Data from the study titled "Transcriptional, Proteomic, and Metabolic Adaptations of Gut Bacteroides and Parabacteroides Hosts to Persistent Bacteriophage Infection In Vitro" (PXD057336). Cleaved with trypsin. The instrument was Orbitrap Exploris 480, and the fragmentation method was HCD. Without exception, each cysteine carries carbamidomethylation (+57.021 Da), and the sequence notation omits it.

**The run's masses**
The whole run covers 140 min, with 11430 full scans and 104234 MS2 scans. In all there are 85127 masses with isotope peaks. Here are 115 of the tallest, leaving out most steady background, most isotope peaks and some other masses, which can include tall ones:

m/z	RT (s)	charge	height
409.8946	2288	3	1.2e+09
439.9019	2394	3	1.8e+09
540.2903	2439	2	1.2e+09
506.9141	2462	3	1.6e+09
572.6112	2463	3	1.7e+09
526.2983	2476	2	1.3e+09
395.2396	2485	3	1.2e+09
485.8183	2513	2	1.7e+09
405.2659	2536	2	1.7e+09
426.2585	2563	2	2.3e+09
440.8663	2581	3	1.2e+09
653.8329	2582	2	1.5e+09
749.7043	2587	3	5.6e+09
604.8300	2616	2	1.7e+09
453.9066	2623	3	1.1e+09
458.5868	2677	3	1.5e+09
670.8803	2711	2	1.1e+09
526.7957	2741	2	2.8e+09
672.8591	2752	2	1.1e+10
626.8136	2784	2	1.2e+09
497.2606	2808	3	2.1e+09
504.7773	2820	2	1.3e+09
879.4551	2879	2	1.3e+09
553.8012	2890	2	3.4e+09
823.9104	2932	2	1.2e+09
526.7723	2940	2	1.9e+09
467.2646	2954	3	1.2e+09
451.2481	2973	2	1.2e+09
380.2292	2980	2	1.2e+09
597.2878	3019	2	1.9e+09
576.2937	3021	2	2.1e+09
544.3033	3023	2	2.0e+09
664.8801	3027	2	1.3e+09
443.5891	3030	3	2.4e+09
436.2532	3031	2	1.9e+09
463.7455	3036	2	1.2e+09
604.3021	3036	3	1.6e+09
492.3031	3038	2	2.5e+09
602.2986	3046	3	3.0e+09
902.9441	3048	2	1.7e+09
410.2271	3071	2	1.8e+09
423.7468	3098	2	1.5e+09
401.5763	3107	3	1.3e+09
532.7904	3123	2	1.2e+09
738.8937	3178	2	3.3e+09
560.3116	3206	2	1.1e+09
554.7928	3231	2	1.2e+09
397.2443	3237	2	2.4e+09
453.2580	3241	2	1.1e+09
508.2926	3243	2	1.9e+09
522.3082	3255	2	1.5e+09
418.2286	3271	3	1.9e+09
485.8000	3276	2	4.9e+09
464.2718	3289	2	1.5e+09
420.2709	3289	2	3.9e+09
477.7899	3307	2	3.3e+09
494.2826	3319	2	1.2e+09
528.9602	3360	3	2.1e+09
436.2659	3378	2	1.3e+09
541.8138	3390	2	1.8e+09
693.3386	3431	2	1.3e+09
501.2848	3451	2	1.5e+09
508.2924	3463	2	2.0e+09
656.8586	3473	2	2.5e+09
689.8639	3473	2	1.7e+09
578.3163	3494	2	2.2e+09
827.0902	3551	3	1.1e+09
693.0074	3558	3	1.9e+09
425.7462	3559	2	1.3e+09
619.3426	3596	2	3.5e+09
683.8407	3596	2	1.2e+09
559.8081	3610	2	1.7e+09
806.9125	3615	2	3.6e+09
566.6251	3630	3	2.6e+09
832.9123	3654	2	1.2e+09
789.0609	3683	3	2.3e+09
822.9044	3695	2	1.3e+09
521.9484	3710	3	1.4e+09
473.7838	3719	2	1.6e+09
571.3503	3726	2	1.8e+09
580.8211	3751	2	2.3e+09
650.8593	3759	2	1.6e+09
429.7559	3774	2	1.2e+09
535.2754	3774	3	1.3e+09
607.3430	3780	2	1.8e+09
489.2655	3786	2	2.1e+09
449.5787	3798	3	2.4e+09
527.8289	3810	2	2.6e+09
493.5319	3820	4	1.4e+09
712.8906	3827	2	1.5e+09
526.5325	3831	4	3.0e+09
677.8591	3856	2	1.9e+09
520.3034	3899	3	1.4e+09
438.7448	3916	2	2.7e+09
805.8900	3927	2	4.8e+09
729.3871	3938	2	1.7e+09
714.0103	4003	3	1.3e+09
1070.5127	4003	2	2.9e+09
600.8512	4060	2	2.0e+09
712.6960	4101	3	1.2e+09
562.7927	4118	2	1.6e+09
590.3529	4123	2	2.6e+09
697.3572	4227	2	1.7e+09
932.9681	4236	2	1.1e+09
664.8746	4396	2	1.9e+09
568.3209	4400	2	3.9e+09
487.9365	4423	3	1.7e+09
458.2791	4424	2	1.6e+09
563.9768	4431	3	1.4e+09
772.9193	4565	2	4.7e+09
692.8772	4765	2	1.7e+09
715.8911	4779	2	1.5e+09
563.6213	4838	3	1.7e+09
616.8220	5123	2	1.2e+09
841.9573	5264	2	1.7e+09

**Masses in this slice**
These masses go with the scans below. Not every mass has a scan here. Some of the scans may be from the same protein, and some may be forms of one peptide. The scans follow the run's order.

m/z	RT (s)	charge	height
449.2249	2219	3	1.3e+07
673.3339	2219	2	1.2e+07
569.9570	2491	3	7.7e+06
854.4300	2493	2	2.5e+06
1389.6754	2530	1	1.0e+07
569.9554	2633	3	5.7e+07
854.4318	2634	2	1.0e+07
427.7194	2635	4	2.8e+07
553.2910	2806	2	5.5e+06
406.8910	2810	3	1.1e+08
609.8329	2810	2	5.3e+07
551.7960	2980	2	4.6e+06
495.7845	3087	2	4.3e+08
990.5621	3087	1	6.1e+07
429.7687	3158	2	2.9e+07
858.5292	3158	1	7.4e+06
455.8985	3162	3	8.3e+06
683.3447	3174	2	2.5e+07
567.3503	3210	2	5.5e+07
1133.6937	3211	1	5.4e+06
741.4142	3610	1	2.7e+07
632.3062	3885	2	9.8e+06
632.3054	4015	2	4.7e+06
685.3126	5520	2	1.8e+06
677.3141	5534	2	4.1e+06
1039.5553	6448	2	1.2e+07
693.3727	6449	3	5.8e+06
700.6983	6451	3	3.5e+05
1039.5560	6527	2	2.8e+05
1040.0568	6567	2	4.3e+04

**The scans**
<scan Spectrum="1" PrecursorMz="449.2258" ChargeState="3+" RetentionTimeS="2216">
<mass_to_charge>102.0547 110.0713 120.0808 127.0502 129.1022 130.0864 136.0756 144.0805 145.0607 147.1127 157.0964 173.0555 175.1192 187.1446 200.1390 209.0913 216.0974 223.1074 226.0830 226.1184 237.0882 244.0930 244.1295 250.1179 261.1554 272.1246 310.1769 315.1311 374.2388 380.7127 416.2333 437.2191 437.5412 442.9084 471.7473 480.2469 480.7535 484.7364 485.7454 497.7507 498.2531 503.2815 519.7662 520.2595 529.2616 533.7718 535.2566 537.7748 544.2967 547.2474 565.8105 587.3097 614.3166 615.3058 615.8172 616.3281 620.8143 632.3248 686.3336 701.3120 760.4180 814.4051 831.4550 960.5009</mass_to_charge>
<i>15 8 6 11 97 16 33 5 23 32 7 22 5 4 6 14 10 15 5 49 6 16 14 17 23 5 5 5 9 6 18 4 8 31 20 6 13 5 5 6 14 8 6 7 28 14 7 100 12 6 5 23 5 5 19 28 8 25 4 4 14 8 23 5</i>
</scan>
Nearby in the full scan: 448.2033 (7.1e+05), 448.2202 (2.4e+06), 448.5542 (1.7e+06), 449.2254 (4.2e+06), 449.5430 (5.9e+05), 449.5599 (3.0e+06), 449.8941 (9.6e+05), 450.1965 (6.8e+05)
Peak assignments:
m/z 147.11: y1 +K
m/z 261.16: y2 +N
m/z 374.24: y3 +I
m/z 503.28: y4 +E
m/z 632.32: y5 +E
m/z 760.42: y6 +K
m/z 380.71: y6(2+)
m/z 831.46: y7 +A
m/z 416.23: y7(2+)
m/z 960.50: y8 +E
m/z 480.75: y8(2+)
m/z 537.77: y9(2+) +N
m/z 587.31: y10(2+) +V
m/z 615.82: y11(2+) +G
m/z 173.06: b2 +DG
m/z 272.12: b3 +V
m/z 129.10: y1-H2O
m/z 130.09: y1-NH3
m/z 614.32: y5-H2O
m/z 471.75: y8-H2O(2+)
m/z 529.26: y9-NH3(2+)
m/z 145.06: a2
m/z 244.13: a3
m/z 157.10: GV internal
m/z 200.14: AK internal
m/z 216.10: NE-CO internal
m/z 226.08: NE-H2O internal
m/z 244.09: NE internal
m/z 315.13: NEA internal
m/z 102.05: Imm-E
Candidate: DGVNEAKEEINK (prob. 0.99)
Protein: Sec-independent protein translocase protein TatA (tatA, A0A139LEV7, Bacteroides intestinalis)

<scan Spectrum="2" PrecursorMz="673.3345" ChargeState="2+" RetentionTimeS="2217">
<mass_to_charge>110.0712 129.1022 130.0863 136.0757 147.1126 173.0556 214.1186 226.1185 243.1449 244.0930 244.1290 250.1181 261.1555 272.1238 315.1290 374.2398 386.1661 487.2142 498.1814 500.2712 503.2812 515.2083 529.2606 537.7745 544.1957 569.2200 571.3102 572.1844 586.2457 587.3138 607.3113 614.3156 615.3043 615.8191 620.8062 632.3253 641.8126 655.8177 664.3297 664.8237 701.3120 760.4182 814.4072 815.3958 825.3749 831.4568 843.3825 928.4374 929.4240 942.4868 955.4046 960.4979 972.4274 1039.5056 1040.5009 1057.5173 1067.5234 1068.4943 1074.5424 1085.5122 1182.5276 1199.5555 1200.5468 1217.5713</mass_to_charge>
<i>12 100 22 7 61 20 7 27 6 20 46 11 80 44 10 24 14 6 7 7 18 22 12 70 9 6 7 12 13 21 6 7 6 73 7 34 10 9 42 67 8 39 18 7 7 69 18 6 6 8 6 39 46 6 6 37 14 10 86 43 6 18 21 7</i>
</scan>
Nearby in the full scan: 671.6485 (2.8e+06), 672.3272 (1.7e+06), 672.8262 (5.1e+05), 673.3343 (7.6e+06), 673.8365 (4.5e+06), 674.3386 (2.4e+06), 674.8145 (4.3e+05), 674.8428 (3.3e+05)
Same neutral mass as scan 1, at another charge and at about the same time. Recurring here: scan 1's y4, y5, y6, y7, y8, y9(2+), y10(2+) and y11(2+).
Peak assignments:
m/z 147.11: y1 +K
m/z 261.16: y2 +N
m/z 374.24: y3 +I
m/z 503.28: y4 +E
m/z 632.33: y5 +E
m/z 760.42: y6 +K
m/z 831.46: y7 +A
m/z 960.50: y8 +E
m/z 1074.54: y9 +N
m/z 537.77: y9(2+)
m/z 587.31: y10(2+) +V
m/z 615.82: y11(2+) +G
m/z 173.06: b2 +DG
m/z 272.12: b3 +V
m/z 386.17: b4 +N
m/z 515.21: b5 +E
m/z 586.25: b6 +A
m/z 843.38: b8 +KE
m/z 972.43: b9 +E
m/z 1085.51: b10 +I
m/z 1199.56: b11 +N
m/z 129.10: y1-H2O
m/z 130.09: y1-NH3
m/z 243.14: y2-H2O
m/z 614.32: y5-H2O
m/z 615.30: y5-NH3
m/z 942.49: y8-H2O
m/z 1057.52: y9-NH3
m/z 529.26: y9-NH3(2+)
m/z 607.31: y11-NH3(2+)
m/z 498.18: b5-NH3
m/z 569.22: b6-NH3
m/z 825.37: b8-H2O
m/z 955.40: b9-NH3
m/z 1182.53: b11-NH3
m/z 244.13: a3
m/z 487.21: a5
m/z 664.33: precursor-H2O(2+)
m/z 664.82: precursor-NH3(2+)
m/z 214.12: VN internal
m/z 244.09: NE internal
m/z 315.13: NEA internal
m/z 500.27: KEEI internal
Candidate: DGVNEAKEEINK (prob. 0.99)
Protein: Sec-independent protein translocase protein TatA (tatA, A0A139LEV7, Bacteroides intestinalis)

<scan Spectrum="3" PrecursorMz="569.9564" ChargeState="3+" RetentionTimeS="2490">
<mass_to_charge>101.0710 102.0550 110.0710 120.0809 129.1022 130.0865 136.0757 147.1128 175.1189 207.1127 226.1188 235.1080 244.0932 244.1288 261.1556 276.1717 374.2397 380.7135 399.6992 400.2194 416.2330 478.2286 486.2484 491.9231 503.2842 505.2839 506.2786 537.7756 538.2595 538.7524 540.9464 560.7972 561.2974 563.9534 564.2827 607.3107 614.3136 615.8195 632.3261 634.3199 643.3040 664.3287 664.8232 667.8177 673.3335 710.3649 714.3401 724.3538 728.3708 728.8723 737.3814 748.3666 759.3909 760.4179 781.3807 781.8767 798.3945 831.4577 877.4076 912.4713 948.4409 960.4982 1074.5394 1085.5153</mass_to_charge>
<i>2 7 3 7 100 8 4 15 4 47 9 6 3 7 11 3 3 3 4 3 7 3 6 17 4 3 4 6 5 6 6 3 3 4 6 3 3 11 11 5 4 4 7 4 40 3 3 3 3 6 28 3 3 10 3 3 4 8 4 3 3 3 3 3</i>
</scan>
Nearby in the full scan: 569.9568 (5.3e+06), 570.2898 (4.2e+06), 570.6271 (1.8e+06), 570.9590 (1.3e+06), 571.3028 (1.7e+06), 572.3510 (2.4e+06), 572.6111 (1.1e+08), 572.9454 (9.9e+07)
Against scan 1, this peptide measures about 362.19 Da heavier. Shared peaks include scan 1's y5, y6, y6(2+), y7, y7(2+), y8, y9(2+) and y11(2+). Shifted by that mass: that scan's b3 to 634.32 (b6 here).
Peak assignments:
m/z 147.11: y1 +K
m/z 261.16: y2 +N
m/z 374.24: y3 +I
m/z 503.28: y4 +E
m/z 632.33: y5 +E
m/z 760.42: y6 +K
m/z 380.71: y6(2+)
m/z 831.46: y7 +A
m/z 416.23: y7(2+)
m/z 960.50: y8 +E
m/z 1074.54: y9 +N
m/z 537.78: y9(2+)
m/z 615.82: y11(2+) +GV
m/z 673.33: y12(2+) +D
m/z 737.38: y13(2+) +K
m/z 491.92: y13(3+)
m/z 540.95: y14(3+) +F
m/z 235.11: b2 +SF
m/z 478.23: b4 +KD
m/z 634.32: b6 +GV
m/z 748.37: b7 +N
m/z 877.41: b8 +E
m/z 948.44: b9 +A
m/z 667.82: b12(2+) +KEE
m/z 724.35: b13(2+) +I
m/z 781.38: b14(2+) +N
m/z 129.10: y1-H2O
m/z 130.09: y1-NH3
m/z 244.13: y2-NH3
m/z 614.31: y5-H2O
m/z 607.31: y11-NH3(2+)
m/z 664.33: y12-H2O(2+)
m/z 664.82: y12-NH3(2+)
m/z 728.37: y13-H2O(2+)
m/z 728.87: y13-NH3(2+)
m/z 207.11: a2
m/z 563.95: precursor-H2O(3+)
m/z 564.28: precursor-NH3(3+)
m/z 244.09: NE internal
m/z 276.17: FK internal
m/z 400.22: KDGV internal
m/z 102.06: Imm-E
m/z 120.08: Imm-F
m/z 781.88: b14(2+)+i
Candidate: SFKDGVNEAKEEINK (prob. 0.99)
Protein: Sec-independent protein translocase protein TatA (tatA, A0A139LEV7, Bacteroides intestinalis)

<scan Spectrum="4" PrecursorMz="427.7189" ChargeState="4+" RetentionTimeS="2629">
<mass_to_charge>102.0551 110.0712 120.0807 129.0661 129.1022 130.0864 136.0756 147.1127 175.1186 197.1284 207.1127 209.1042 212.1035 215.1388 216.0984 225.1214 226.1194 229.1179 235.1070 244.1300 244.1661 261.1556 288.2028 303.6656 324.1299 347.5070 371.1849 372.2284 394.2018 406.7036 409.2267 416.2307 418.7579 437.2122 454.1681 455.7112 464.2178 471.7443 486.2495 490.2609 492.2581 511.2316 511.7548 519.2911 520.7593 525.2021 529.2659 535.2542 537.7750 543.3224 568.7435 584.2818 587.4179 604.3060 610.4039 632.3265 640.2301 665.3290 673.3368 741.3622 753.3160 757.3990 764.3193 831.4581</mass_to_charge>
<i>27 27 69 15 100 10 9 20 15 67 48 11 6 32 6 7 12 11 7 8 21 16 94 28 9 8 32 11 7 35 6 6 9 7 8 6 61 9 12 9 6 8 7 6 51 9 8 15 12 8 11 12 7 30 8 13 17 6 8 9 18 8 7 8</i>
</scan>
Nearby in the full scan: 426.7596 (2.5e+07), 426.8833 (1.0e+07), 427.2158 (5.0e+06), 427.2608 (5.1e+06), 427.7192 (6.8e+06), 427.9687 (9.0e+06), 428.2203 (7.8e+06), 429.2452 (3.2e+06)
Same neutral mass as scan 3, at another charge, but 2 min later. The peaks in common include that scan's b2, y1, y2, y5, y7, y7(2+), y9(2+) and y12(2+).
Peak assignments:
m/z 147.11: y1 +K
m/z 261.16: y2 +N
m/z 632.33: y5 +EEI
m/z 831.46: y7 +AK
m/z 416.23: y7(2+)
m/z 537.78: y9(2+) +NE
m/z 673.34: y12(2+) +DGV
m/z 235.11: b2 +SF
m/z 535.25: b5 +KDG
m/z 129.10: y1-H2O
m/z 130.09: y1-NH3
m/z 244.13: y2-NH3
m/z 486.25: y4-NH3
m/z 471.74: y8-H2O(2+)
m/z 529.27: y9-NH3(2+)
m/z 207.11: a2
m/z 102.06: Imm-E
m/z 120.08: Imm-F
Candidate: SFKDGVNEAKEEINK (prob. 0.99)
Protein: Sec-independent protein translocase protein TatA (tatA, A0A139LEV7, Bacteroides intestinalis)

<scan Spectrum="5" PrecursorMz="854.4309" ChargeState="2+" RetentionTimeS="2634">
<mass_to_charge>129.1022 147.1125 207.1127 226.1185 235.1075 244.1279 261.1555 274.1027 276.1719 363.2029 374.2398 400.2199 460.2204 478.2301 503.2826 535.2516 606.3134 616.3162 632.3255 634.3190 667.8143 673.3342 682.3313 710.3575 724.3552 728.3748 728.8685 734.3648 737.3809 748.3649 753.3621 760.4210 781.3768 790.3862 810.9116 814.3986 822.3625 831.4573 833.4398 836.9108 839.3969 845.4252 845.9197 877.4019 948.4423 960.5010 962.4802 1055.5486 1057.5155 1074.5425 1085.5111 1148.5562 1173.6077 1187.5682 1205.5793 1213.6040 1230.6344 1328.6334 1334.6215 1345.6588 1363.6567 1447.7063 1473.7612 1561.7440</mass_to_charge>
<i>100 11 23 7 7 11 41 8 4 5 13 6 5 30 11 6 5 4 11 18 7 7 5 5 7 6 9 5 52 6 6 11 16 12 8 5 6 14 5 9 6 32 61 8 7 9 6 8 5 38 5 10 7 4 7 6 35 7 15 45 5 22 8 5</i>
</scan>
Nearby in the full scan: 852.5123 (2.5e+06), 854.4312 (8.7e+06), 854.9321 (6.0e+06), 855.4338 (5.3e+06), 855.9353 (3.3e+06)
The same neutral mass as scan 3, in a different charge state, but 2 min later. Recurring here: scan 3's y4, y5, y6, y7, y8, y9, y12(2+) and y13(2+).
Peak assignments:
m/z 147.11: y1 +K
m/z 261.16: y2 +N
m/z 374.24: y3 +I
m/z 503.28: y4 +E
m/z 632.33: y5 +E
m/z 760.42: y6 +K
m/z 831.46: y7 +A
m/z 960.50: y8 +E
m/z 1074.54: y9 +N
m/z 1173.61: y10 +V
m/z 1230.63: y11 +G
m/z 1345.66: y12 +D
m/z 673.33: y12(2+)
m/z 1473.76: y13 +K
m/z 737.38: y13(2+)
m/z 810.91: y14(2+) +F
m/z 235.11: b2 +SF
m/z 363.20: b3 +K
m/z 478.23: b4 +D
m/z 535.25: b5 +G
m/z 634.32: b6 +V
m/z 748.36: b7 +N
m/z 877.40: b8 +E
m/z 948.44: b9 +A
m/z 1205.58: b11 +KE
m/z 1334.62: b12 +E
m/z 667.81: b12(2+)
m/z 1447.71: b13 +I
m/z 724.36: b13(2+)
m/z 1561.74: b14 +N
m/z 781.38: b14(2+)
m/z 129.10: y1-H2O
m/z 244.13: y2-NH3
m/z 1057.52: y9-NH3
m/z 1213.60: y11-NH3
m/z 1328.63: y12-NH3
m/z 728.37: y13-H2O(2+)
m/z 728.87: y13-NH3(2+)
m/z 460.22: b4-H2O
m/z 1187.57: b11-H2O
m/z 207.11: a2
m/z 845.43: precursor-H2O(2+)
m/z 845.92: precursor-NH3(2+)
m/z 276.17: FK internal
m/z 400.22: KDGV internal
Candidate: SFKDGVNEAKEEINK (prob. 0.99)
Protein: Sec-independent protein translocase protein TatA (tatA, A0A139LEV7, Bacteroides intestinalis)

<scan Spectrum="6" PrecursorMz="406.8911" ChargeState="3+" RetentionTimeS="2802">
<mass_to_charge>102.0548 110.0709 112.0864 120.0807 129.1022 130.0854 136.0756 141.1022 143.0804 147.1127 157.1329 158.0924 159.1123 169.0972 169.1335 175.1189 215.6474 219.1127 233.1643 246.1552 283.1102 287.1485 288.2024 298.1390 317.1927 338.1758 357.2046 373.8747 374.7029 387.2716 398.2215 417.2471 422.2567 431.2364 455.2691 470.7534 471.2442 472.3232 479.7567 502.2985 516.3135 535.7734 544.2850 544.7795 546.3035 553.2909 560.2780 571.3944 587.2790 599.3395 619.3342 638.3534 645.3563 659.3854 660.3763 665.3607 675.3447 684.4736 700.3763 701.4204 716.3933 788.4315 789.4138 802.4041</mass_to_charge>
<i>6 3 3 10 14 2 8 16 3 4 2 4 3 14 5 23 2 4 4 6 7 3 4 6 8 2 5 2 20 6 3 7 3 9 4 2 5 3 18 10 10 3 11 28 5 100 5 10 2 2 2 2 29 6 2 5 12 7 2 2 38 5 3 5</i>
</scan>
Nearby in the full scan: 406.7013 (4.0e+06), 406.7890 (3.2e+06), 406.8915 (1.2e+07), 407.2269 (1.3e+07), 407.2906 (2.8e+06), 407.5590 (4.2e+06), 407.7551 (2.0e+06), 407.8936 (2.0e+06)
Peak assignments:
m/z 175.12: y1 +R
m/z 246.16: y2 +A
m/z 317.19: y3 +A
m/z 431.24: y4 +N
m/z 560.28: y5 +E
m/z 802.40: y7 +LE
m/z 479.76: y8(2+) +R
m/z 553.29: y9(2+) +F
m/z 659.39: b5
m/z 788.43: b6 +E
m/z 158.09: y1-NH3
m/z 470.75: y8-H2O(2+)
m/z 471.24: y8-NH3(2+)
m/z 544.29: y9-H2O(2+)
m/z 544.78: y9-NH3(2+)
m/z 233.16: a2
m/z 143.08: AA internal
m/z 546.30: FRLE internal
m/z 102.05: Imm-E
m/z 112.09: Imm-R-NH3
m/z 120.08: Imm-F
Candidate: IFRLEENAAR (prob. 0.99)
Protein: Branched-chain-amino-acid aminotransferase (DWX27_19135, A0AAQ0LKW1, Bacteroides intestinalis)

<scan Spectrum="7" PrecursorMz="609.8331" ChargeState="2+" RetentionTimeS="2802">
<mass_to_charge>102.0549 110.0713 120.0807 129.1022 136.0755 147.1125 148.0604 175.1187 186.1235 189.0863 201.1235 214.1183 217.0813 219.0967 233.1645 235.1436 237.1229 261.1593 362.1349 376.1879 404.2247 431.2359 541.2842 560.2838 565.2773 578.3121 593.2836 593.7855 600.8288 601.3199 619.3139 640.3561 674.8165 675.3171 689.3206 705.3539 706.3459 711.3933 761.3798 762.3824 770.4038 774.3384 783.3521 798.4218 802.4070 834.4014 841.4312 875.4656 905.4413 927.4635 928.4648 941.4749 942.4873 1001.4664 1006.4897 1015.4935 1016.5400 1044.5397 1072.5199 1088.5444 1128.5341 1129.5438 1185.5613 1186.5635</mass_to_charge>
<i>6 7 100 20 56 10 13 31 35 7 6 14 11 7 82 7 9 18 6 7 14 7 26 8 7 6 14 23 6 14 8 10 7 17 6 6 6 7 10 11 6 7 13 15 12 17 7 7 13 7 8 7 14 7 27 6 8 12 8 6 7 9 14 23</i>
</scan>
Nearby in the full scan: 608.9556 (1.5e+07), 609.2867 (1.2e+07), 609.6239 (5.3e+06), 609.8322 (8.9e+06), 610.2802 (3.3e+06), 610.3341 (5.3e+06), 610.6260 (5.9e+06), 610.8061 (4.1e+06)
The same neutral mass as scan 6, at another charge and at about the same time. Shared peaks include that scan's y1, y4, y5 and y7.
Peak assignments:
m/z 175.12: y1 +R
m/z 431.24: y4 +NAA
m/z 560.28: y5 +E
m/z 689.32: y6 +E
m/z 802.41: y7 +L
m/z 261.16: b2 +IF
m/z 1044.54: b9
m/z 941.47: y8-NH3
m/z 1088.54: y9-NH3
m/z 233.16: a2
m/z 600.83: precursor-H2O(2+)
m/z 601.32: precursor-NH3(2+)
m/z 102.05: Imm-E
m/z 120.08: Imm-F
Candidate: IFRLEENAAR (prob. 0.99)
Protein: Branched-chain-amino-acid aminotransferase (DWX27_19135, A0AAQ0LKW1, Bacteroides intestinalis)
Probable second peptide in the scan: FIDTYGGGSESAVHTQR, charge 3, m/z 608.95; its peaks: b3 376.19, y3 404.22, y4 541.28, y5 640.36, y6 711.39, y7 798.42, y8 927.46, y11 1128.53, y12 1185.56

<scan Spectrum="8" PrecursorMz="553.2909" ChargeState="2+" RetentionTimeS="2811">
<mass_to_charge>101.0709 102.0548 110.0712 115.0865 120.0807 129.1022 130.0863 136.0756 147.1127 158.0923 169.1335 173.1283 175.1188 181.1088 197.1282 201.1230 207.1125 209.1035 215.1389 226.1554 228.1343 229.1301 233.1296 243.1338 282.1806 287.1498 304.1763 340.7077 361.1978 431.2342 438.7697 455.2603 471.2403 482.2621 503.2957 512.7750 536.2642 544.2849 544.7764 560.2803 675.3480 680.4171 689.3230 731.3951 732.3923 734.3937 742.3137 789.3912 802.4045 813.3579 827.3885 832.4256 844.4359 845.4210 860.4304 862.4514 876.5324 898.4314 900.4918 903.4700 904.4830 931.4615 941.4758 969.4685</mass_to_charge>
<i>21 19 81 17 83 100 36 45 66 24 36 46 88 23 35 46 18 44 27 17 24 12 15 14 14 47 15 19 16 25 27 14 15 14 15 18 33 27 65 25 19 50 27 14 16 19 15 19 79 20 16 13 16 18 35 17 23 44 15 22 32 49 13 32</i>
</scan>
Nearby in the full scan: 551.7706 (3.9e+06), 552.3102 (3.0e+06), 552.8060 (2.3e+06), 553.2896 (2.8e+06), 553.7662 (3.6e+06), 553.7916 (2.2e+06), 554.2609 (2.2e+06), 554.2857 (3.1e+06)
Against scan 6, this peptide measures about 113.08 Da lighter. Shared peaks include scan 6's y1, y4, y5 and y7. Shifted by that mass: that scan's b6 to 675.35 (b5 here).
Peak assignments:
m/z 175.12: y1 +R
m/z 431.23: y4 +NAA
m/z 560.28: y5 +E
m/z 689.32: y6 +E
m/z 802.40: y7 +L
m/z 304.18: b2 +FR
m/z 675.35: b5 +LEE
m/z 789.39: b6 +N
m/z 860.43: b7 +A
m/z 931.46: b8 +A
m/z 158.09: y1-NH3
m/z 229.13: y2-NH3
m/z 941.48: y8-NH3
m/z 471.24: y8-NH3(2+)
m/z 287.15: b2-NH3
m/z 903.47: a8
m/z 544.28: precursor-H2O(2+)
m/z 544.78: precursor-NH3(2+)
m/z 102.05: Imm-E
m/z 120.08: Imm-F
Candidate: FRLEENAAR (prob. 0.99)
Protein: Branched-chain-amino-acid aminotransferase (DWX27_19135, A0AAQ0LKW1, Bacteroides intestinalis)

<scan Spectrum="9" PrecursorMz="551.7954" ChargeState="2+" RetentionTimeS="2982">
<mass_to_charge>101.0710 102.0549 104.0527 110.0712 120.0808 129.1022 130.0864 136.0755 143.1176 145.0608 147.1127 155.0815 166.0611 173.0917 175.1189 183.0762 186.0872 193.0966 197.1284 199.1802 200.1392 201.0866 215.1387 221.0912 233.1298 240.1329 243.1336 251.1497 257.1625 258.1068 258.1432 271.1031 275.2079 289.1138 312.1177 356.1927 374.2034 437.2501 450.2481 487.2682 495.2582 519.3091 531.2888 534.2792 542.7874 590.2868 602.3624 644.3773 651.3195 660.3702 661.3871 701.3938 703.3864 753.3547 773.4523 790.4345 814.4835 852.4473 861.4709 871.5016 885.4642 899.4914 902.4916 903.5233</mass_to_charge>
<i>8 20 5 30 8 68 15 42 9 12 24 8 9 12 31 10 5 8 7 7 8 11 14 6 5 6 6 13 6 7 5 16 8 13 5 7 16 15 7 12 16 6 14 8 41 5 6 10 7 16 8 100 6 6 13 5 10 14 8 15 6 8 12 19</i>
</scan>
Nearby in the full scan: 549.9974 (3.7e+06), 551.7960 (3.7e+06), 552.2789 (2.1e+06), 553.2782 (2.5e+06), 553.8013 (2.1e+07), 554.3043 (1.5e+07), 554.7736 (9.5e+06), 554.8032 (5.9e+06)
Peak assignments:
m/z 175.12: y1 +R
m/z 531.29: y4 +EQV
m/z 644.38: y5 +L
m/z 701.39: y6 +G
m/z 814.48: y7 +I
m/z 871.50: y8 +G
m/z 145.06: b2 +SG
m/z 289.11: b4 +SG
m/z 257.16: y2-NH3
m/z 271.10: b4-H2O
m/z 542.79: precursor-H2O(2+)
m/z 240.13: SGI-H2O internal
m/z 258.14: SGI internal
m/z 101.07: Imm-Q
m/z 102.05: Imm-E
Candidate: SGSGIGLEQVR (prob. 0.65) or SGSGIGLENLR (prob. 0.30)
Protein: Histidine kinase (HMPREF2531_03910, A0A139KYW0, Bacteroides intestinalis), if the peptide is right

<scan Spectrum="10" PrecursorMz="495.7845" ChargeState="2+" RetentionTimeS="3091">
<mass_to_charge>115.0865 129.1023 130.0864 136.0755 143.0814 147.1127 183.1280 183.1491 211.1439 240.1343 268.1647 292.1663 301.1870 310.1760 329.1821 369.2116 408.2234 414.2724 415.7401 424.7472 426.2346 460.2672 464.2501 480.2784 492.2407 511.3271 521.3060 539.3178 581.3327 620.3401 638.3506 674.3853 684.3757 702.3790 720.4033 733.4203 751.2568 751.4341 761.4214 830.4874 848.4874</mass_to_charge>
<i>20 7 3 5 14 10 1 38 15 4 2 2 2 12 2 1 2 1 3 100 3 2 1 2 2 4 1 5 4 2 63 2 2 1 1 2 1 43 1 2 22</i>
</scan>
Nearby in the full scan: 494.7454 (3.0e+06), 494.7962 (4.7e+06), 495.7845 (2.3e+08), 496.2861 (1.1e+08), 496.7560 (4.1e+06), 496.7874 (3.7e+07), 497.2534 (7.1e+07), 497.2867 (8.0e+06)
Peak assignments:
m/z 147.11: y1 +K
m/z 310.18: y2 +Y
m/z 480.28: y4 +GI
m/z 581.33: y5 +T
m/z 638.35: y6 +G
m/z 751.43: y7 +L
m/z 848.49: y8 +P
m/z 424.75: y8(2+)
m/z 460.27: y9(2+) +A
m/z 143.08: b2 +AA
m/z 240.13: b3 +P
m/z 129.10: y1-H2O
m/z 130.09: y1-NH3
m/z 292.17: y2-H2O
m/z 620.34: y6-H2O
m/z 733.42: y7-H2O
m/z 415.74: y8-H2O(2+)
m/z 115.09: a2
m/z 183.15: PL-CO internal
m/z 211.14: PL internal
m/z 268.16: PLG internal
m/z 329.18: LGTG internal
m/z 369.21: PLGT internal
m/z 426.23: PLGTG internal
m/z 539.32: PLGTGI internal
m/z 136.08: Imm-Y
Candidate: AAPLGTGIYK (prob. 0.99)
Protein: Branched-chain-amino-acid aminotransferase (DWX27_19135, A0AAQ0LKW1, Bacteroides intestinalis)

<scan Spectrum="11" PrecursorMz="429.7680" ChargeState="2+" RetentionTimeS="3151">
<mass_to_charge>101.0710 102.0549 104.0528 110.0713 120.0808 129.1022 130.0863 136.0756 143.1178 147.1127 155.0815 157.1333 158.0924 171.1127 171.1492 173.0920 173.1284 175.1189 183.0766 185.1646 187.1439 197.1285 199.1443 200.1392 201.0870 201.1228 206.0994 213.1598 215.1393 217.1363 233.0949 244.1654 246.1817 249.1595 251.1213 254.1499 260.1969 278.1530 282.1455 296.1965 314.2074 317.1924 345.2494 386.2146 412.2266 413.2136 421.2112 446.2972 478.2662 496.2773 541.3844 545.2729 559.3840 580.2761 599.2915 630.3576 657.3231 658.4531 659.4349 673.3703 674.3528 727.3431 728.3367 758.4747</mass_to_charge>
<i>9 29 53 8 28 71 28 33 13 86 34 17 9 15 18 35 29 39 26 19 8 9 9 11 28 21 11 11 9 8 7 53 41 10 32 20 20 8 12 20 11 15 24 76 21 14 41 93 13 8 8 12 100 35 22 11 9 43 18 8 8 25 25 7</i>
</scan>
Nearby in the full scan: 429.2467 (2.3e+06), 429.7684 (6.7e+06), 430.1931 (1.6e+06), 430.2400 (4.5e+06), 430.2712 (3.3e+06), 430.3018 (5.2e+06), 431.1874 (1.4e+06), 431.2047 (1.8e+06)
Peak assignments:
m/z 147.11: y1 +K
m/z 246.18: y2 +V
m/z 345.25: y3 +V
m/z 446.30: y4 +T
m/z 559.38: y5 +L
m/z 658.45: y6 +V
m/z 201.09: b2 +EA
m/z 129.10: y1-H2O
m/z 130.09: y1-NH3
m/z 215.14: y4-NH3(2+)
m/z 183.08: b2-H2O
m/z 282.15: b3-H2O
m/z 496.28: b5-H2O
m/z 102.05: a1
m/z 173.09: a2
m/z 296.20: VLT-H2O internal
m/z 314.21: VLT internal
Candidate: EAVLTVVK (prob. 0.99)
Protein: Branched-chain-amino-acid aminotransferase (DWX27_19135, A0AAQ0LKW1, Bacteroides intestinalis)

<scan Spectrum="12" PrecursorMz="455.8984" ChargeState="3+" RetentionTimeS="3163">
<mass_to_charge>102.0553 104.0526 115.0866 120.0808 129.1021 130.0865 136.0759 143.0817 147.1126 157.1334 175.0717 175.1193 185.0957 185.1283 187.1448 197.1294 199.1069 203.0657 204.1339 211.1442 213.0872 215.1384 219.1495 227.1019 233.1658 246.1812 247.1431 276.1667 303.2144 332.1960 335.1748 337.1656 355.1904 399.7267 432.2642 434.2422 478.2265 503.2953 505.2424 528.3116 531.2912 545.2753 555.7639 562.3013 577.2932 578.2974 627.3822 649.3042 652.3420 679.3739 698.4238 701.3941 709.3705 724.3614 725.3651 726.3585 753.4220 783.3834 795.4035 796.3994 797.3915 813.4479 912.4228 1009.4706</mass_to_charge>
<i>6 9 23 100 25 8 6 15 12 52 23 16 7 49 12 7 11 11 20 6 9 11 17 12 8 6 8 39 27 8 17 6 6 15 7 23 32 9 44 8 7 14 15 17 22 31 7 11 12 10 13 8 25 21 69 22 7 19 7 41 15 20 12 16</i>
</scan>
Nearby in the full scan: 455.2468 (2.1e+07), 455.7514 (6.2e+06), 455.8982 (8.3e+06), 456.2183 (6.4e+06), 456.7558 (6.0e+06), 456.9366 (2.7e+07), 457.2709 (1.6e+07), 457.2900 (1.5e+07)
Peak assignments:
m/z 175.12: y1 +R
m/z 303.21: y2 +K
m/z 652.34: y5 +SFD
m/z 783.38: y6 +M
m/z 912.42: y7 +E
m/z 1009.47: y8 +P
m/z 505.24: y8(2+)
m/z 555.76: y9(2+) +T
m/z 143.08: b2 +AA
m/z 115.09: a2
m/z 478.23: SFDK internal
m/z 102.06: Imm-E
m/z 104.05: Imm-M
m/z 120.08: Imm-F
Candidate: AAITPEMSFDKR (prob. 0.99)
Protein: ABC transporter, substrate-binding protein, family 3 (HMPREF2531_00799, A0A139LS79, Bacteroides intestinalis)
Probable second peptide in the scan: DSFQVMGK, charge 2, m/z 456.22; its peaks: y1 147.11, b2 203.07, y2 204.13, y3 335.17, y4 434.24, y5 562.30, y6 709.37, y7 796.40

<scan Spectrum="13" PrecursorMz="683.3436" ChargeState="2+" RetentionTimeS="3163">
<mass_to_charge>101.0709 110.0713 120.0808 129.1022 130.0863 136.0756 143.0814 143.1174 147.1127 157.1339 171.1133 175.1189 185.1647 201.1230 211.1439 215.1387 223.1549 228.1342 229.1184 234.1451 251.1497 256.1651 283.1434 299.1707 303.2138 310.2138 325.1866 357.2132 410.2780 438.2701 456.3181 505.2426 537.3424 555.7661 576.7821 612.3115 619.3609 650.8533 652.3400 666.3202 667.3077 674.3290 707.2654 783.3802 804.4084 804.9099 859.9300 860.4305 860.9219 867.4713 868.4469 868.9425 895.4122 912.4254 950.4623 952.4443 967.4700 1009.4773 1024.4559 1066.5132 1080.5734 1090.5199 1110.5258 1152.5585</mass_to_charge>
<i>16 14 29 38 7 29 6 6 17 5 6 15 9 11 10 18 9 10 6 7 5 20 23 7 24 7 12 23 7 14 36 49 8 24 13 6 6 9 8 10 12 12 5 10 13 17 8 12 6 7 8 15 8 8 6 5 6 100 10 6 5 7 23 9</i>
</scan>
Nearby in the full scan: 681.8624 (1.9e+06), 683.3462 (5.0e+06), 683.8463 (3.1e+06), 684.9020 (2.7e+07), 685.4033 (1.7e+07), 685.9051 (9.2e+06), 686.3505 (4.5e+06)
Same neutral mass as scan 12, at another charge and at about the same time. The peaks in common include that scan's y1, y2, y5, y6, y7, y8, y8(2+) and y9(2+).
Peak assignments:
m/z 175.12: y1 +R
m/z 303.21: y2 +K
m/z 652.34: y5 +SFD
m/z 783.38: y6 +M
m/z 912.43: y7 +E
m/z 1009.48: y8 +P
m/z 505.24: y8(2+)
m/z 1110.53: y9 +T
m/z 555.77: y9(2+)
m/z 612.31: y10(2+) +I
m/z 143.08: b2 +AA
m/z 256.17: b3 +I
m/z 357.21: b4 +T
m/z 215.14: IT internal
m/z 707.27: PEMSFD internal
m/z 120.08: Imm-F
Candidate: AAITPEMSFDKR (prob. 0.99)
Protein: ABC transporter, substrate-binding protein, family 3 (HMPREF2531_00799, A0A139LS79, Bacteroides intestinalis)

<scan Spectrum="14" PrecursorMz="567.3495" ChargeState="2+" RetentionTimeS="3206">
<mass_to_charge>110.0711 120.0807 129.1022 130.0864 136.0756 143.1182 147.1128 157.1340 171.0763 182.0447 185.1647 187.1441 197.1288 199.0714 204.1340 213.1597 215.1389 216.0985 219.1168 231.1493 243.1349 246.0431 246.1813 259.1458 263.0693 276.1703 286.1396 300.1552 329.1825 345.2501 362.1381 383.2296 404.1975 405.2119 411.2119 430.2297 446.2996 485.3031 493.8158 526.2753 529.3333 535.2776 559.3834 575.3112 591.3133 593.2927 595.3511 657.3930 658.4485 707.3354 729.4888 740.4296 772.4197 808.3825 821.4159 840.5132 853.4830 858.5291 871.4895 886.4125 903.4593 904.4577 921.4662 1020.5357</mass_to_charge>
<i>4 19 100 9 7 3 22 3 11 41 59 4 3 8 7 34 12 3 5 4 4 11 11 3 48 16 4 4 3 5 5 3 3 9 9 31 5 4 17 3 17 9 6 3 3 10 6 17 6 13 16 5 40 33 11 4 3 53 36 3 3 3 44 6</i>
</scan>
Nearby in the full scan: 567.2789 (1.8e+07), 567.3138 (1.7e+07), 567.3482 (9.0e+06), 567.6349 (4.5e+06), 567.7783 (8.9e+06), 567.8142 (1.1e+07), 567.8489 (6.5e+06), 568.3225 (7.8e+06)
Relative to scan 11, this peptide measures about 275.16 Da heavier. The peaks in common include that scan's y1, y2, y3, y4, y5 and y6.
Peak assignments:
m/z 147.11: y1 +K
m/z 246.18: y2 +V
m/z 345.25: y3 +V
m/z 446.30: y4 +T
m/z 559.38: y5 +L
m/z 658.45: y6 +V
m/z 729.49: y7 +A
m/z 858.53: y8 +E
m/z 493.82: y9(2+) +K
m/z 276.17: b2 +FK
m/z 405.21: b3 +E
m/z 129.10: y1-H2O
m/z 130.09: y1-NH3
m/z 840.51: y8-H2O
m/z 485.30: y9-NH3(2+)
m/z 259.15: b2-NH3
m/z 772.42: b7-NH3
m/z 871.49: b8-NH3
m/z 300.16: EAV internal
m/z 329.18: KEA internal
m/z 120.08: Imm-F
Candidate: FKEAVLTVVK (prob. 0.99)
Protein: Branched-chain-amino-acid aminotransferase (DWX27_19135, A0AAQ0LKW1, Bacteroides intestinalis)

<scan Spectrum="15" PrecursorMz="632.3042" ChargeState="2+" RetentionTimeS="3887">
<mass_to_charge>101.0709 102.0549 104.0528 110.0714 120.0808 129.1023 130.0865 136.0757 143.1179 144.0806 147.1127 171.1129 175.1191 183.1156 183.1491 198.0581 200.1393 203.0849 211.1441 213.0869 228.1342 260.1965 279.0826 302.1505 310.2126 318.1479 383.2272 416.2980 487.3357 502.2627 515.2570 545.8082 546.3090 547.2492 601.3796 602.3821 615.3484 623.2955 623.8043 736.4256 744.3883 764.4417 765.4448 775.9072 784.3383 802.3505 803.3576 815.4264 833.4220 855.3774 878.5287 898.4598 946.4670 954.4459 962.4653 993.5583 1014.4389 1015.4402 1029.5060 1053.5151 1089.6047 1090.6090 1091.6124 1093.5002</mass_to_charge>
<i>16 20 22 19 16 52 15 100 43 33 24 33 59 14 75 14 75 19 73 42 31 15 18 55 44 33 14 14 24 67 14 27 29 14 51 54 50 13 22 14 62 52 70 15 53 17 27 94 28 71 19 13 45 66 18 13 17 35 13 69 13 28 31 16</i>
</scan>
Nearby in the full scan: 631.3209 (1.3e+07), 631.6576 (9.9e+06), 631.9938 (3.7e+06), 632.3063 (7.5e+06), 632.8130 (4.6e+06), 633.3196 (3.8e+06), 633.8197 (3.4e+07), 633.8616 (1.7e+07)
Peak assignments:
m/z 175.12: y1 +R
m/z 502.26: y4 +PTE
m/z 615.35: y5 +L
m/z 744.39: y6 +E
m/z 815.43: y7 +A
m/z 946.47: y8 +M
m/z 1093.50: y9 +M(+15.99)
m/z 547.25: y9(2+)
m/z 171.11: b2 +GI
m/z 318.15: b3 +M(+15.99)
m/z 1029.51: y9-CH4SO
m/z 515.26: y9-CH4SO(2+)
m/z 143.12: a2
m/z 102.05: Imm-E
m/z 104.05: Imm-M
Candidate: GIM(+15.99)MAELPTER (prob. 0.90) or GIMM(+15.99)AELPTER (prob. 0.05)
Protein: Branched-chain-amino-acid aminotransferase (DWX27_19135, A0AAQ0LKW1, Bacteroides intestinalis)

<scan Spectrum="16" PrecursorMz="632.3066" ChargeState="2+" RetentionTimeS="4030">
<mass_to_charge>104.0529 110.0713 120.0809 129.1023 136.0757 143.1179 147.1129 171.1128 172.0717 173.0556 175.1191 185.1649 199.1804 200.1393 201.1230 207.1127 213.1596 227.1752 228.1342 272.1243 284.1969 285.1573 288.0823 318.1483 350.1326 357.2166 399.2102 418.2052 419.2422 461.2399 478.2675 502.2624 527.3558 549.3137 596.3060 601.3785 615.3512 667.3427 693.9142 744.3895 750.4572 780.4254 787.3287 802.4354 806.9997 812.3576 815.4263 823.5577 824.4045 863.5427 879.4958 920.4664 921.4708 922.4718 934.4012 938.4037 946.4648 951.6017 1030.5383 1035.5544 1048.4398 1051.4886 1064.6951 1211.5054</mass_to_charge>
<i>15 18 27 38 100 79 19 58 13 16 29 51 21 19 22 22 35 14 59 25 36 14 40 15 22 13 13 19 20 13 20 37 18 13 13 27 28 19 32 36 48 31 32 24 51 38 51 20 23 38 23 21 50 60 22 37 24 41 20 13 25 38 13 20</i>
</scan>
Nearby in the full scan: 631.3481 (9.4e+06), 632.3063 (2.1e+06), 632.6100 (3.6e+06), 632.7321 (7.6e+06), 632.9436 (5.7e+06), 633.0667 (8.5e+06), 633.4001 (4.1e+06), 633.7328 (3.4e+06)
Same precursor as scan 15, but 2 min later. The peaks in common include scan 15's b2, b3, y1, y4, y5, y6, y7 and y8.
Peak assignments:
m/z 175.12: y1 +R
m/z 502.26: y4 +PTE
m/z 615.35: y5 +L
m/z 744.39: y6 +E
m/z 815.43: y7 +A
m/z 946.46: y8 +M
m/z 171.11: b2 +GI
m/z 318.15: b3 +M(+15.99)
m/z 399.21: y7-H2O(2+)
m/z 143.12: a2
m/z 104.05: Imm-M
Candidate: GIM(+15.99)MAELPTER (prob. 0.98)
Protein: Branched-chain-amino-acid aminotransferase (DWX27_19135, A0AAQ0LKW1, Bacteroides intestinalis)
Probable second peptide in the scan: DGDIGNIYNFSEGDHSR, charge 3, m/z 632.61; its peaks: b2 173.06, b3 288.08, y7 787.33, y8 934.40, y9 1048.44, y10 1211.51

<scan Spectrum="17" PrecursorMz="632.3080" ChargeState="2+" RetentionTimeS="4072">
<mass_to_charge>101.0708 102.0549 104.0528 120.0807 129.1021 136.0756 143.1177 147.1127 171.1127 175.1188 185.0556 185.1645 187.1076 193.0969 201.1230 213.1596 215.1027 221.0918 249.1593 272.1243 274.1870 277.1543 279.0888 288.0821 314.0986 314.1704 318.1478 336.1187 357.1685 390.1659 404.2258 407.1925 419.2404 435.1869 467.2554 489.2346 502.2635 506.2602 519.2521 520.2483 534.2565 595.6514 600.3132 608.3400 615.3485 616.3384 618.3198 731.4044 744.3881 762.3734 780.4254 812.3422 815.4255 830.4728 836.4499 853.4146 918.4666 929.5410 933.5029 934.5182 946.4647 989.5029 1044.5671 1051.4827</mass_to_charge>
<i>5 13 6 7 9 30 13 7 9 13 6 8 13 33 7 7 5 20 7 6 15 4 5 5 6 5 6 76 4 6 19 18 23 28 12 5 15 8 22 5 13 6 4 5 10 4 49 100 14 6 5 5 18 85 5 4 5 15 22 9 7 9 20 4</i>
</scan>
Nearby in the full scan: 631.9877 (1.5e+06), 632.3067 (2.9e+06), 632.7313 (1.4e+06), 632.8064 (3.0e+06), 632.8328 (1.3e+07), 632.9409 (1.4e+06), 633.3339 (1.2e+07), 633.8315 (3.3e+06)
Same precursor as scan 16. The peaks in common include scan 16's b2, b3, y1, y4, y5, y6, y7 and y8.
Peak assignments:
m/z 175.12: y1 +R
m/z 502.26: y4 +PTE
m/z 615.35: y5 +L
m/z 744.39: y6 +E
m/z 815.43: y7 +A
m/z 946.46: y8 +M
m/z 171.11: b2 +GI
m/z 318.15: b3 +M(+15.99)
m/z 143.12: a2
m/z 102.05: Imm-E
m/z 104.05: Imm-M
Candidate: GIM(+15.99)MAELPTER (prob. 0.90)
Protein: Branched-chain-amino-acid aminotransferase (DWX27_19135, A0AAQ0LKW1, Bacteroides intestinalis)
Probable second peptide in the scan: GYDVVIVDTAGR, charge 2, m/z 632.83; its peaks: b2 221.09, b3 336.12, y4 404.23, b4 435.19, y5 519.25, b5 534.26, y6 618.32, y7 731.40, y8 830.47, y9 929.54, y10 1044.57

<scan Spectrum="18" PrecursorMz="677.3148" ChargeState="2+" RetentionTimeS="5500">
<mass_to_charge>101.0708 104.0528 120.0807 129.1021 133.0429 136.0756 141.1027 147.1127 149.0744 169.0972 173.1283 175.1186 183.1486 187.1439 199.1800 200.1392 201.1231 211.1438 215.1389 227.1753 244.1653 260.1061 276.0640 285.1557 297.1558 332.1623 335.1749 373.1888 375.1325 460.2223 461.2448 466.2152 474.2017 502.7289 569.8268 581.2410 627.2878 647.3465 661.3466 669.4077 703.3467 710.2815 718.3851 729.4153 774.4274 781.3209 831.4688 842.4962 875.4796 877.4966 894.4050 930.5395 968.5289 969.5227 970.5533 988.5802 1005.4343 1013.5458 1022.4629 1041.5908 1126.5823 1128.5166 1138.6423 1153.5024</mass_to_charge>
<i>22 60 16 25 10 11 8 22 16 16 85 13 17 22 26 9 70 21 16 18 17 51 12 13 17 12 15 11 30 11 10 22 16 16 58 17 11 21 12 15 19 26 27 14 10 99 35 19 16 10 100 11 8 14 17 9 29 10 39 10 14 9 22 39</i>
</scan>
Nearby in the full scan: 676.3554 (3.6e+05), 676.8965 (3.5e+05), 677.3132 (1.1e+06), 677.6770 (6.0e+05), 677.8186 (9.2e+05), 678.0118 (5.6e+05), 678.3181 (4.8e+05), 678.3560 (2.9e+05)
Peak assignments:
m/z 147.11: y1 +K
m/z 335.17: y3 +GM
m/z 466.22: y4 +M
m/z 581.24: y5 +D
m/z 710.28: y6 +E
m/z 781.32: y7 +A
m/z 894.41: y8 +L
m/z 1022.46: y9 +Q
m/z 1153.50: y10 +M
m/z 201.12: b2 +SL
m/z 332.16: b3 +M
m/z 460.22: b4 +Q
m/z 129.10: y1-H2O
m/z 1005.43: y9-NH3
m/z 502.73: y9-H2O(2+)
m/z 173.13: a2
m/z 260.11: MQ internal
m/z 373.19: LMQ internal
m/z 101.07: Imm-Q
m/z 104.05: Imm-M
Candidate: SLMQLAEDMGMK (prob. 0.99)
Protein: Branched-chain-amino-acid aminotransferase (DWX27_19135, A0AAQ0LKW1, Bacteroides intestinalis)
Probable second peptide in the scan: ITPAQLEAAITPK, charge 2, m/z 676.90; its peaks: b2 215.14, y2 244.17, y7 729.42, y8 842.50, y9 970.55, y10 1041.59, y11 1138.64

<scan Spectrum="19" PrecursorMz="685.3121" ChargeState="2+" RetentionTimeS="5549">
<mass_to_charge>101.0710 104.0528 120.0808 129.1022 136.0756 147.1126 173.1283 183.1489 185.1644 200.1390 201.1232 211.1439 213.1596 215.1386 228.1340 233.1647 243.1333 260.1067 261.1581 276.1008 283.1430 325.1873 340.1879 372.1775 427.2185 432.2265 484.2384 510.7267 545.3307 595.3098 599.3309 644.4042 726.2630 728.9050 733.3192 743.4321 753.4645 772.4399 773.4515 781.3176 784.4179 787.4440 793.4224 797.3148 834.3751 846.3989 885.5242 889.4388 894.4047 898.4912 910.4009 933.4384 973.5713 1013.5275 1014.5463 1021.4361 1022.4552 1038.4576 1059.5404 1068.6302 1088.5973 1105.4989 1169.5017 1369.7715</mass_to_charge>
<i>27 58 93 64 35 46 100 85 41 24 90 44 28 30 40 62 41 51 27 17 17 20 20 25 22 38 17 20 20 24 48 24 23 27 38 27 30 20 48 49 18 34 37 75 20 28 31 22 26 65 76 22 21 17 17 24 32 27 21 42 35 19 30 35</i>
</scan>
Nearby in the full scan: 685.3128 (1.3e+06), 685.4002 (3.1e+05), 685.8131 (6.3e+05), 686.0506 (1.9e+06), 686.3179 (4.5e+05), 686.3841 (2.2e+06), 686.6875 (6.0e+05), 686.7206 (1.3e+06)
Against scan 18, this peptide measures about 15.99 Da heavier. Shared peaks include that scan's b2 and y1. Moved by the same mass: that scan's y7 to 797.31, y8 to 910.40, y9 to 1038.46, y10 to 1169.50.
Peak assignments:
m/z 147.11: y1 +K
m/z 797.31: y7
m/z 910.40: y8 +L
m/z 1038.46: y9 +Q
m/z 1169.50: y10 +M
m/z 201.12: b2 +SL
m/z 129.10: y1-H2O
m/z 733.32: y7-CH4SO
m/z 846.40: y8-CH4SO
m/z 1021.44: y9-NH3
m/z 510.73: y9-H2O(2+)
m/z 1105.50: y10-CH4SO
m/z 173.13: a2
m/z 101.07: Imm-Q
m/z 104.05: Imm-M
Candidate: SLMQLAEDM(+15.99)GMK (prob. 0.55) or SLMQLAEDMGM(+15.99)K (prob. 0.35)
Protein: Branched-chain-amino-acid aminotransferase (DWX27_19135, A0AAQ0LKW1, Bacteroides intestinalis)
Probable second peptide in the scan: IFPIESPAIDSIEVNKVGK, charge 3, m/z 686.05; its peaks: b2 261.16, y6 644.40, y7 773.45, b7 784.42, y9 973.57, y10 1088.60, y13 1369.77

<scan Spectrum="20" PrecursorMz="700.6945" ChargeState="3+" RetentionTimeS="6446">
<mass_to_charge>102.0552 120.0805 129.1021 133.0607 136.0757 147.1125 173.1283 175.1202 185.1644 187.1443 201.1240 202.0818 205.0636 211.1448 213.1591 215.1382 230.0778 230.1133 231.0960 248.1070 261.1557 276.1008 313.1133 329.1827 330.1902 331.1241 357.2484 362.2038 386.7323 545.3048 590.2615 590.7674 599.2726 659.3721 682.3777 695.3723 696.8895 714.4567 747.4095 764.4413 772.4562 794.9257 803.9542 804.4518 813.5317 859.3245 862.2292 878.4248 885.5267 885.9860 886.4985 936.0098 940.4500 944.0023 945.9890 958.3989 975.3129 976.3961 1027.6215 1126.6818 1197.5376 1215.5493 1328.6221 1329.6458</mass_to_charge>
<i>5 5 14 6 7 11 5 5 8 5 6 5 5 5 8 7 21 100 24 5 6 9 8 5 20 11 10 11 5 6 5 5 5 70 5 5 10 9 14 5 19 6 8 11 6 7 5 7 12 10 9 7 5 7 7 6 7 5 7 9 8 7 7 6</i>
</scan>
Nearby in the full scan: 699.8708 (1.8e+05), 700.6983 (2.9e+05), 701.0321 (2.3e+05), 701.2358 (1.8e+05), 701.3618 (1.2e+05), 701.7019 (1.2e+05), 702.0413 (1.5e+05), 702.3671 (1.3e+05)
Peak assignments: none made
Candidate: not identified

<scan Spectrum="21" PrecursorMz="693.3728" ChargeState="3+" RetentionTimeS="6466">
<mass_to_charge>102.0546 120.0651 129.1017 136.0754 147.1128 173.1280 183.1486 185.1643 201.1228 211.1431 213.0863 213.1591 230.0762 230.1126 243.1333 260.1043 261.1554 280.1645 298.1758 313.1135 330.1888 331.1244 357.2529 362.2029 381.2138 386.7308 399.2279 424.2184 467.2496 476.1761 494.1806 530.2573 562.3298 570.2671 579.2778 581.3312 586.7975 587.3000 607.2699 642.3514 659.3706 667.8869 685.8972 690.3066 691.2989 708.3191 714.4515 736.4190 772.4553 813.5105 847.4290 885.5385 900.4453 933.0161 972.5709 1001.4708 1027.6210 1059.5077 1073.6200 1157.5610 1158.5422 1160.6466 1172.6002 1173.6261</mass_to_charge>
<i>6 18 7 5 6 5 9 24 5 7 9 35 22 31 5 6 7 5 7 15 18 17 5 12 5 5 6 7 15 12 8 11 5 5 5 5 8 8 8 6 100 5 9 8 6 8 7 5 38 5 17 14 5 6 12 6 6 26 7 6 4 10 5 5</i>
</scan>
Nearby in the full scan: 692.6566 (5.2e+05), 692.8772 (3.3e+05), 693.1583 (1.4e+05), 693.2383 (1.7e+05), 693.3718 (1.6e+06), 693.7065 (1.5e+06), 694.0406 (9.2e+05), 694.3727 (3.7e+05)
Peak assignments:
m/z 147.11: y1 +K
m/z 261.16: y2 +N
m/z 362.20: y3 +T
m/z 659.37: y6 +PSI
m/z 330.19: y6(2+)
m/z 772.46: y7 +L
m/z 386.73: y7(2+)
m/z 885.54: y8 +I
m/z 972.57: y9 +S
m/z 1073.62: y10 +T
m/z 1160.65: y11 +S
m/z 685.90: y13(2+) +PL
m/z 736.42: y14(2+) +T
m/z 230.08: b2 +DN
m/z 331.12: b3 +T
m/z 607.27: b5 +YI
m/z 708.32: b6 +T
m/z 129.10: y1-H2O
m/z 313.11: b3-H2O
m/z 476.18: b4-H2O
m/z 690.31: b6-H2O
m/z 691.30: b6-NH3
m/z 900.45: b8-H2O
m/z 579.28: a5
m/z 173.13: LS-CO internal
m/z 183.15: PL-CO internal
m/z 201.12: LS internal
m/z 211.14: PL internal
m/z 280.16: PLS-H2O internal
m/z 298.18: PLS internal
m/z 136.08: Imm-Y
Candidate: DNTYITPLSTSILPSITNK (prob. 0.99)
Protein: Branched-chain-amino-acid aminotransferase (DWX27_19135, A0AAQ0LKW1, Bacteroides intestinalis)

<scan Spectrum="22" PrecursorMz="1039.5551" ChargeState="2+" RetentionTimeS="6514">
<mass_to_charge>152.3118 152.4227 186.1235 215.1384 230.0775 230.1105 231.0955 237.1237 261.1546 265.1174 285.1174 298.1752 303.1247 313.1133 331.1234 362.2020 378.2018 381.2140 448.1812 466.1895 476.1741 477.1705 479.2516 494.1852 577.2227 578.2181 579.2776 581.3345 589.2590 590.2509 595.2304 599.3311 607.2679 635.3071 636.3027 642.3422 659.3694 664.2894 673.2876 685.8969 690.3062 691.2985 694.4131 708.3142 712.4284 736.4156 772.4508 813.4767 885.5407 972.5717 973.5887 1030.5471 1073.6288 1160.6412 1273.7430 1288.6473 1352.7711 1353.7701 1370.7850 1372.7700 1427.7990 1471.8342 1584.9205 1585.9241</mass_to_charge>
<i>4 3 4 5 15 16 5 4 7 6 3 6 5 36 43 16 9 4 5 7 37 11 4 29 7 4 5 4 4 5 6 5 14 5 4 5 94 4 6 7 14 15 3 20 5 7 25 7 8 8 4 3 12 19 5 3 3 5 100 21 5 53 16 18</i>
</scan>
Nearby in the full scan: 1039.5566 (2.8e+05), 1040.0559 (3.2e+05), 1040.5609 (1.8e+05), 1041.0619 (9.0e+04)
Same neutral mass as scan 21, at another charge. The peaks in common include scan 21's y6, y7, y8, y9, y10, y11, y13(2+) and y14(2+).
Peak assignments:
m/z 261.15: y2 +NK
m/z 362.20: y3 +T
m/z 659.37: y6 +PSI
m/z 772.45: y7 +L
m/z 885.54: y8 +I
m/z 972.57: y9 +S
m/z 1073.63: y10 +T
m/z 1160.64: y11 +S
m/z 1273.74: y12 +L
m/z 1370.79: y13 +P
m/z 685.90: y13(2+)
m/z 1471.83: y14 +T
m/z 736.42: y14(2+)
m/z 1584.92: y15 +I
m/z 230.08: b2 +DN
m/z 331.12: b3 +T
m/z 494.19: b4 +Y
m/z 607.27: b5 +I
m/z 708.31: b6 +T
m/z 642.34: y6-NH3
m/z 1352.77: y13-H2O
m/z 1353.77: y13-NH3
m/z 313.11: b3-H2O
m/z 476.17: b4-H2O
m/z 589.26: b5-H2O
m/z 590.25: b5-NH3
m/z 690.31: b6-H2O
m/z 691.30: b6-NH3
m/z 1288.65: b12-H2O
m/z 303.12: a3
m/z 466.19: a4
m/z 579.28: a5
m/z 1030.55: precursor-H2O(2+)
m/z 215.14: IT internal
m/z 237.12: TY-CO internal
m/z 265.12: TY internal
m/z 298.18: PLS internal
m/z 378.20: TYI internal
m/z 479.25: TYIT internal
m/z 1585.92: y15+i
Candidate: DNTYITPLSTSILPSITNK (prob. 0.99)
Protein: Branched-chain-amino-acid aminotransferase (DWX27_19135, A0AAQ0LKW1, Bacteroides intestinalis)

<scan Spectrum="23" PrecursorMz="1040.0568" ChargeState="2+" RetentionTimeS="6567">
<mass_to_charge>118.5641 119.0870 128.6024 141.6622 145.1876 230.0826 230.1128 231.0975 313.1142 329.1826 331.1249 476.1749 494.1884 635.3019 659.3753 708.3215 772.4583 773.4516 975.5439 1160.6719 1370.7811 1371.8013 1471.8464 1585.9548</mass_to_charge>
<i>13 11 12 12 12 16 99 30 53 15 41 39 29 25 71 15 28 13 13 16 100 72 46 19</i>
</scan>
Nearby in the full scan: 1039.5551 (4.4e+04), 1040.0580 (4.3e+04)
Peak assignments:
m/z 659.38: y6
m/z 772.46: y7 +L
m/z 1370.78: y13
m/z 1471.85: y14 +T
m/z 331.12: b3 +DNT
m/z 494.19: b4 +Y
m/z 708.32: b6 +IT
m/z 313.11: b3-H2O
m/z 476.17: b4-H2O
m/z 329.18: ITN internal
Candidate: DNTYITPLSTSILPSITNK at M+1 (prob. 0.90)
Protein: Branched-chain-amino-acid aminotransferase (DWX27_19135, A0AAQ0LKW1, Bacteroides intestinalis)

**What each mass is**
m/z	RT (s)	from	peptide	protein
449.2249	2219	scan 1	DGVNEAKEEINK	tatA
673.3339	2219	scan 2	DGVNEAKEEINK	tatA
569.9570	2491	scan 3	SFKDGVNEAKEEINK	tatA
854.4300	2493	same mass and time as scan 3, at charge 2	SFKDGVNEAKEEINK	tatA
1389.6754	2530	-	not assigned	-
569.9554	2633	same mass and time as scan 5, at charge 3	SFKDGVNEAKEEINK	tatA
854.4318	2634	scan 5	SFKDGVNEAKEEINK	tatA
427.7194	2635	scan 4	SFKDGVNEAKEEINK	tatA
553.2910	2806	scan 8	FRLEENAAR	Branched-chain-amino-acid aminotransferase (A0AAQ0LKW1)
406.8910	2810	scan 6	IFRLEENAAR	Branched-chain-amino-acid aminotransferase (A0AAQ0LKW1)
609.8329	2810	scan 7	IFRLEENAAR	Branched-chain-amino-acid aminotransferase (A0AAQ0LKW1)
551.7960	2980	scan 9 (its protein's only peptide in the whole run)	SGSGIGLEQVR (uncertain)	Histidine kinase (A0A139KYW0), if the peptide is right (rests on one peptide)
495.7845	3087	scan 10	AAPLGTGIYK	Branched-chain-amino-acid aminotransferase (A0AAQ0LKW1)
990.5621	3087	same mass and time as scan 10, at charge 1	AAPLGTGIYK	Branched-chain-amino-acid aminotransferase (A0AAQ0LKW1)
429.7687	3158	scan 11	EAVLTVVK	Branched-chain-amino-acid aminotransferase (A0AAQ0LKW1)
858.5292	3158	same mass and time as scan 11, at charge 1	EAVLTVVK	Branched-chain-amino-acid aminotransferase (A0AAQ0LKW1)
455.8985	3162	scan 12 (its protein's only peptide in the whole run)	AAITPEMSFDKR	ABC transporter, substrate-binding protein, family 3 (A0A139LS79) (rests on one peptide)
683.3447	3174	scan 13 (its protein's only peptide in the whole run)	AAITPEMSFDKR	ABC transporter, substrate-binding protein, family 3 (A0A139LS79) (rests on one peptide)
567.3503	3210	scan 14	FKEAVLTVVK	Branched-chain-amino-acid aminotransferase (A0AAQ0LKW1)
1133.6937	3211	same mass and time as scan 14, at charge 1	FKEAVLTVVK	Branched-chain-amino-acid aminotransferase (A0AAQ0LKW1)
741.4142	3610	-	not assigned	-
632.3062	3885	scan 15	GIM(+15.99)MAELPTER (site uncertain)	Branched-chain-amino-acid aminotransferase (A0AAQ0LKW1)
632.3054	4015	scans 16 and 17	GIM(+15.99)MAELPTER	Branched-chain-amino-acid aminotransferase (A0AAQ0LKW1)
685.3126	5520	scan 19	SLMQLAEDM(+15.99)GMK (site uncertain)	Branched-chain-amino-acid aminotransferase (A0AAQ0LKW1)
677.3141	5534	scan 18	SLMQLAEDMGMK	Branched-chain-amino-acid aminotransferase (A0AAQ0LKW1)
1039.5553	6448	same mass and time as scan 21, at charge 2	DNTYITPLSTSILPSITNK	Branched-chain-amino-acid aminotransferase (A0AAQ0LKW1)
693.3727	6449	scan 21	DNTYITPLSTSILPSITNK	Branched-chain-amino-acid aminotransferase (A0AAQ0LKW1)
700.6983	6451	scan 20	not assigned	-
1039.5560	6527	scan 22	DNTYITPLSTSILPSITNK	Branched-chain-amino-acid aminotransferase (A0AAQ0LKW1)
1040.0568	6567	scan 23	DNTYITPLSTSILPSITNK at M+1	Branched-chain-amino-acid aminotransferase (A0AAQ0LKW1)

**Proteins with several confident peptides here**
- Scans 1, 2, 3, 4 and 5: 2 peptides of Sec-independent protein translocase protein TatA (tatA, A0A139LEV7, Bacteroides intestinalis). These scans cover residues 45-59 of its 72 residues.
- Scans 6, 7, 8, 10, 11, 14, 15, 16, 17, 18, 19, 21, 22 and 23: 8 peptides of Branched-chain-amino-acid aminotransferase (DWX27_19135, A0AAQ0LKW1, Bacteroides intestinalis). These scans cover residues 71-80, 87-107, 174-183 and 230-260 of its 339 residues.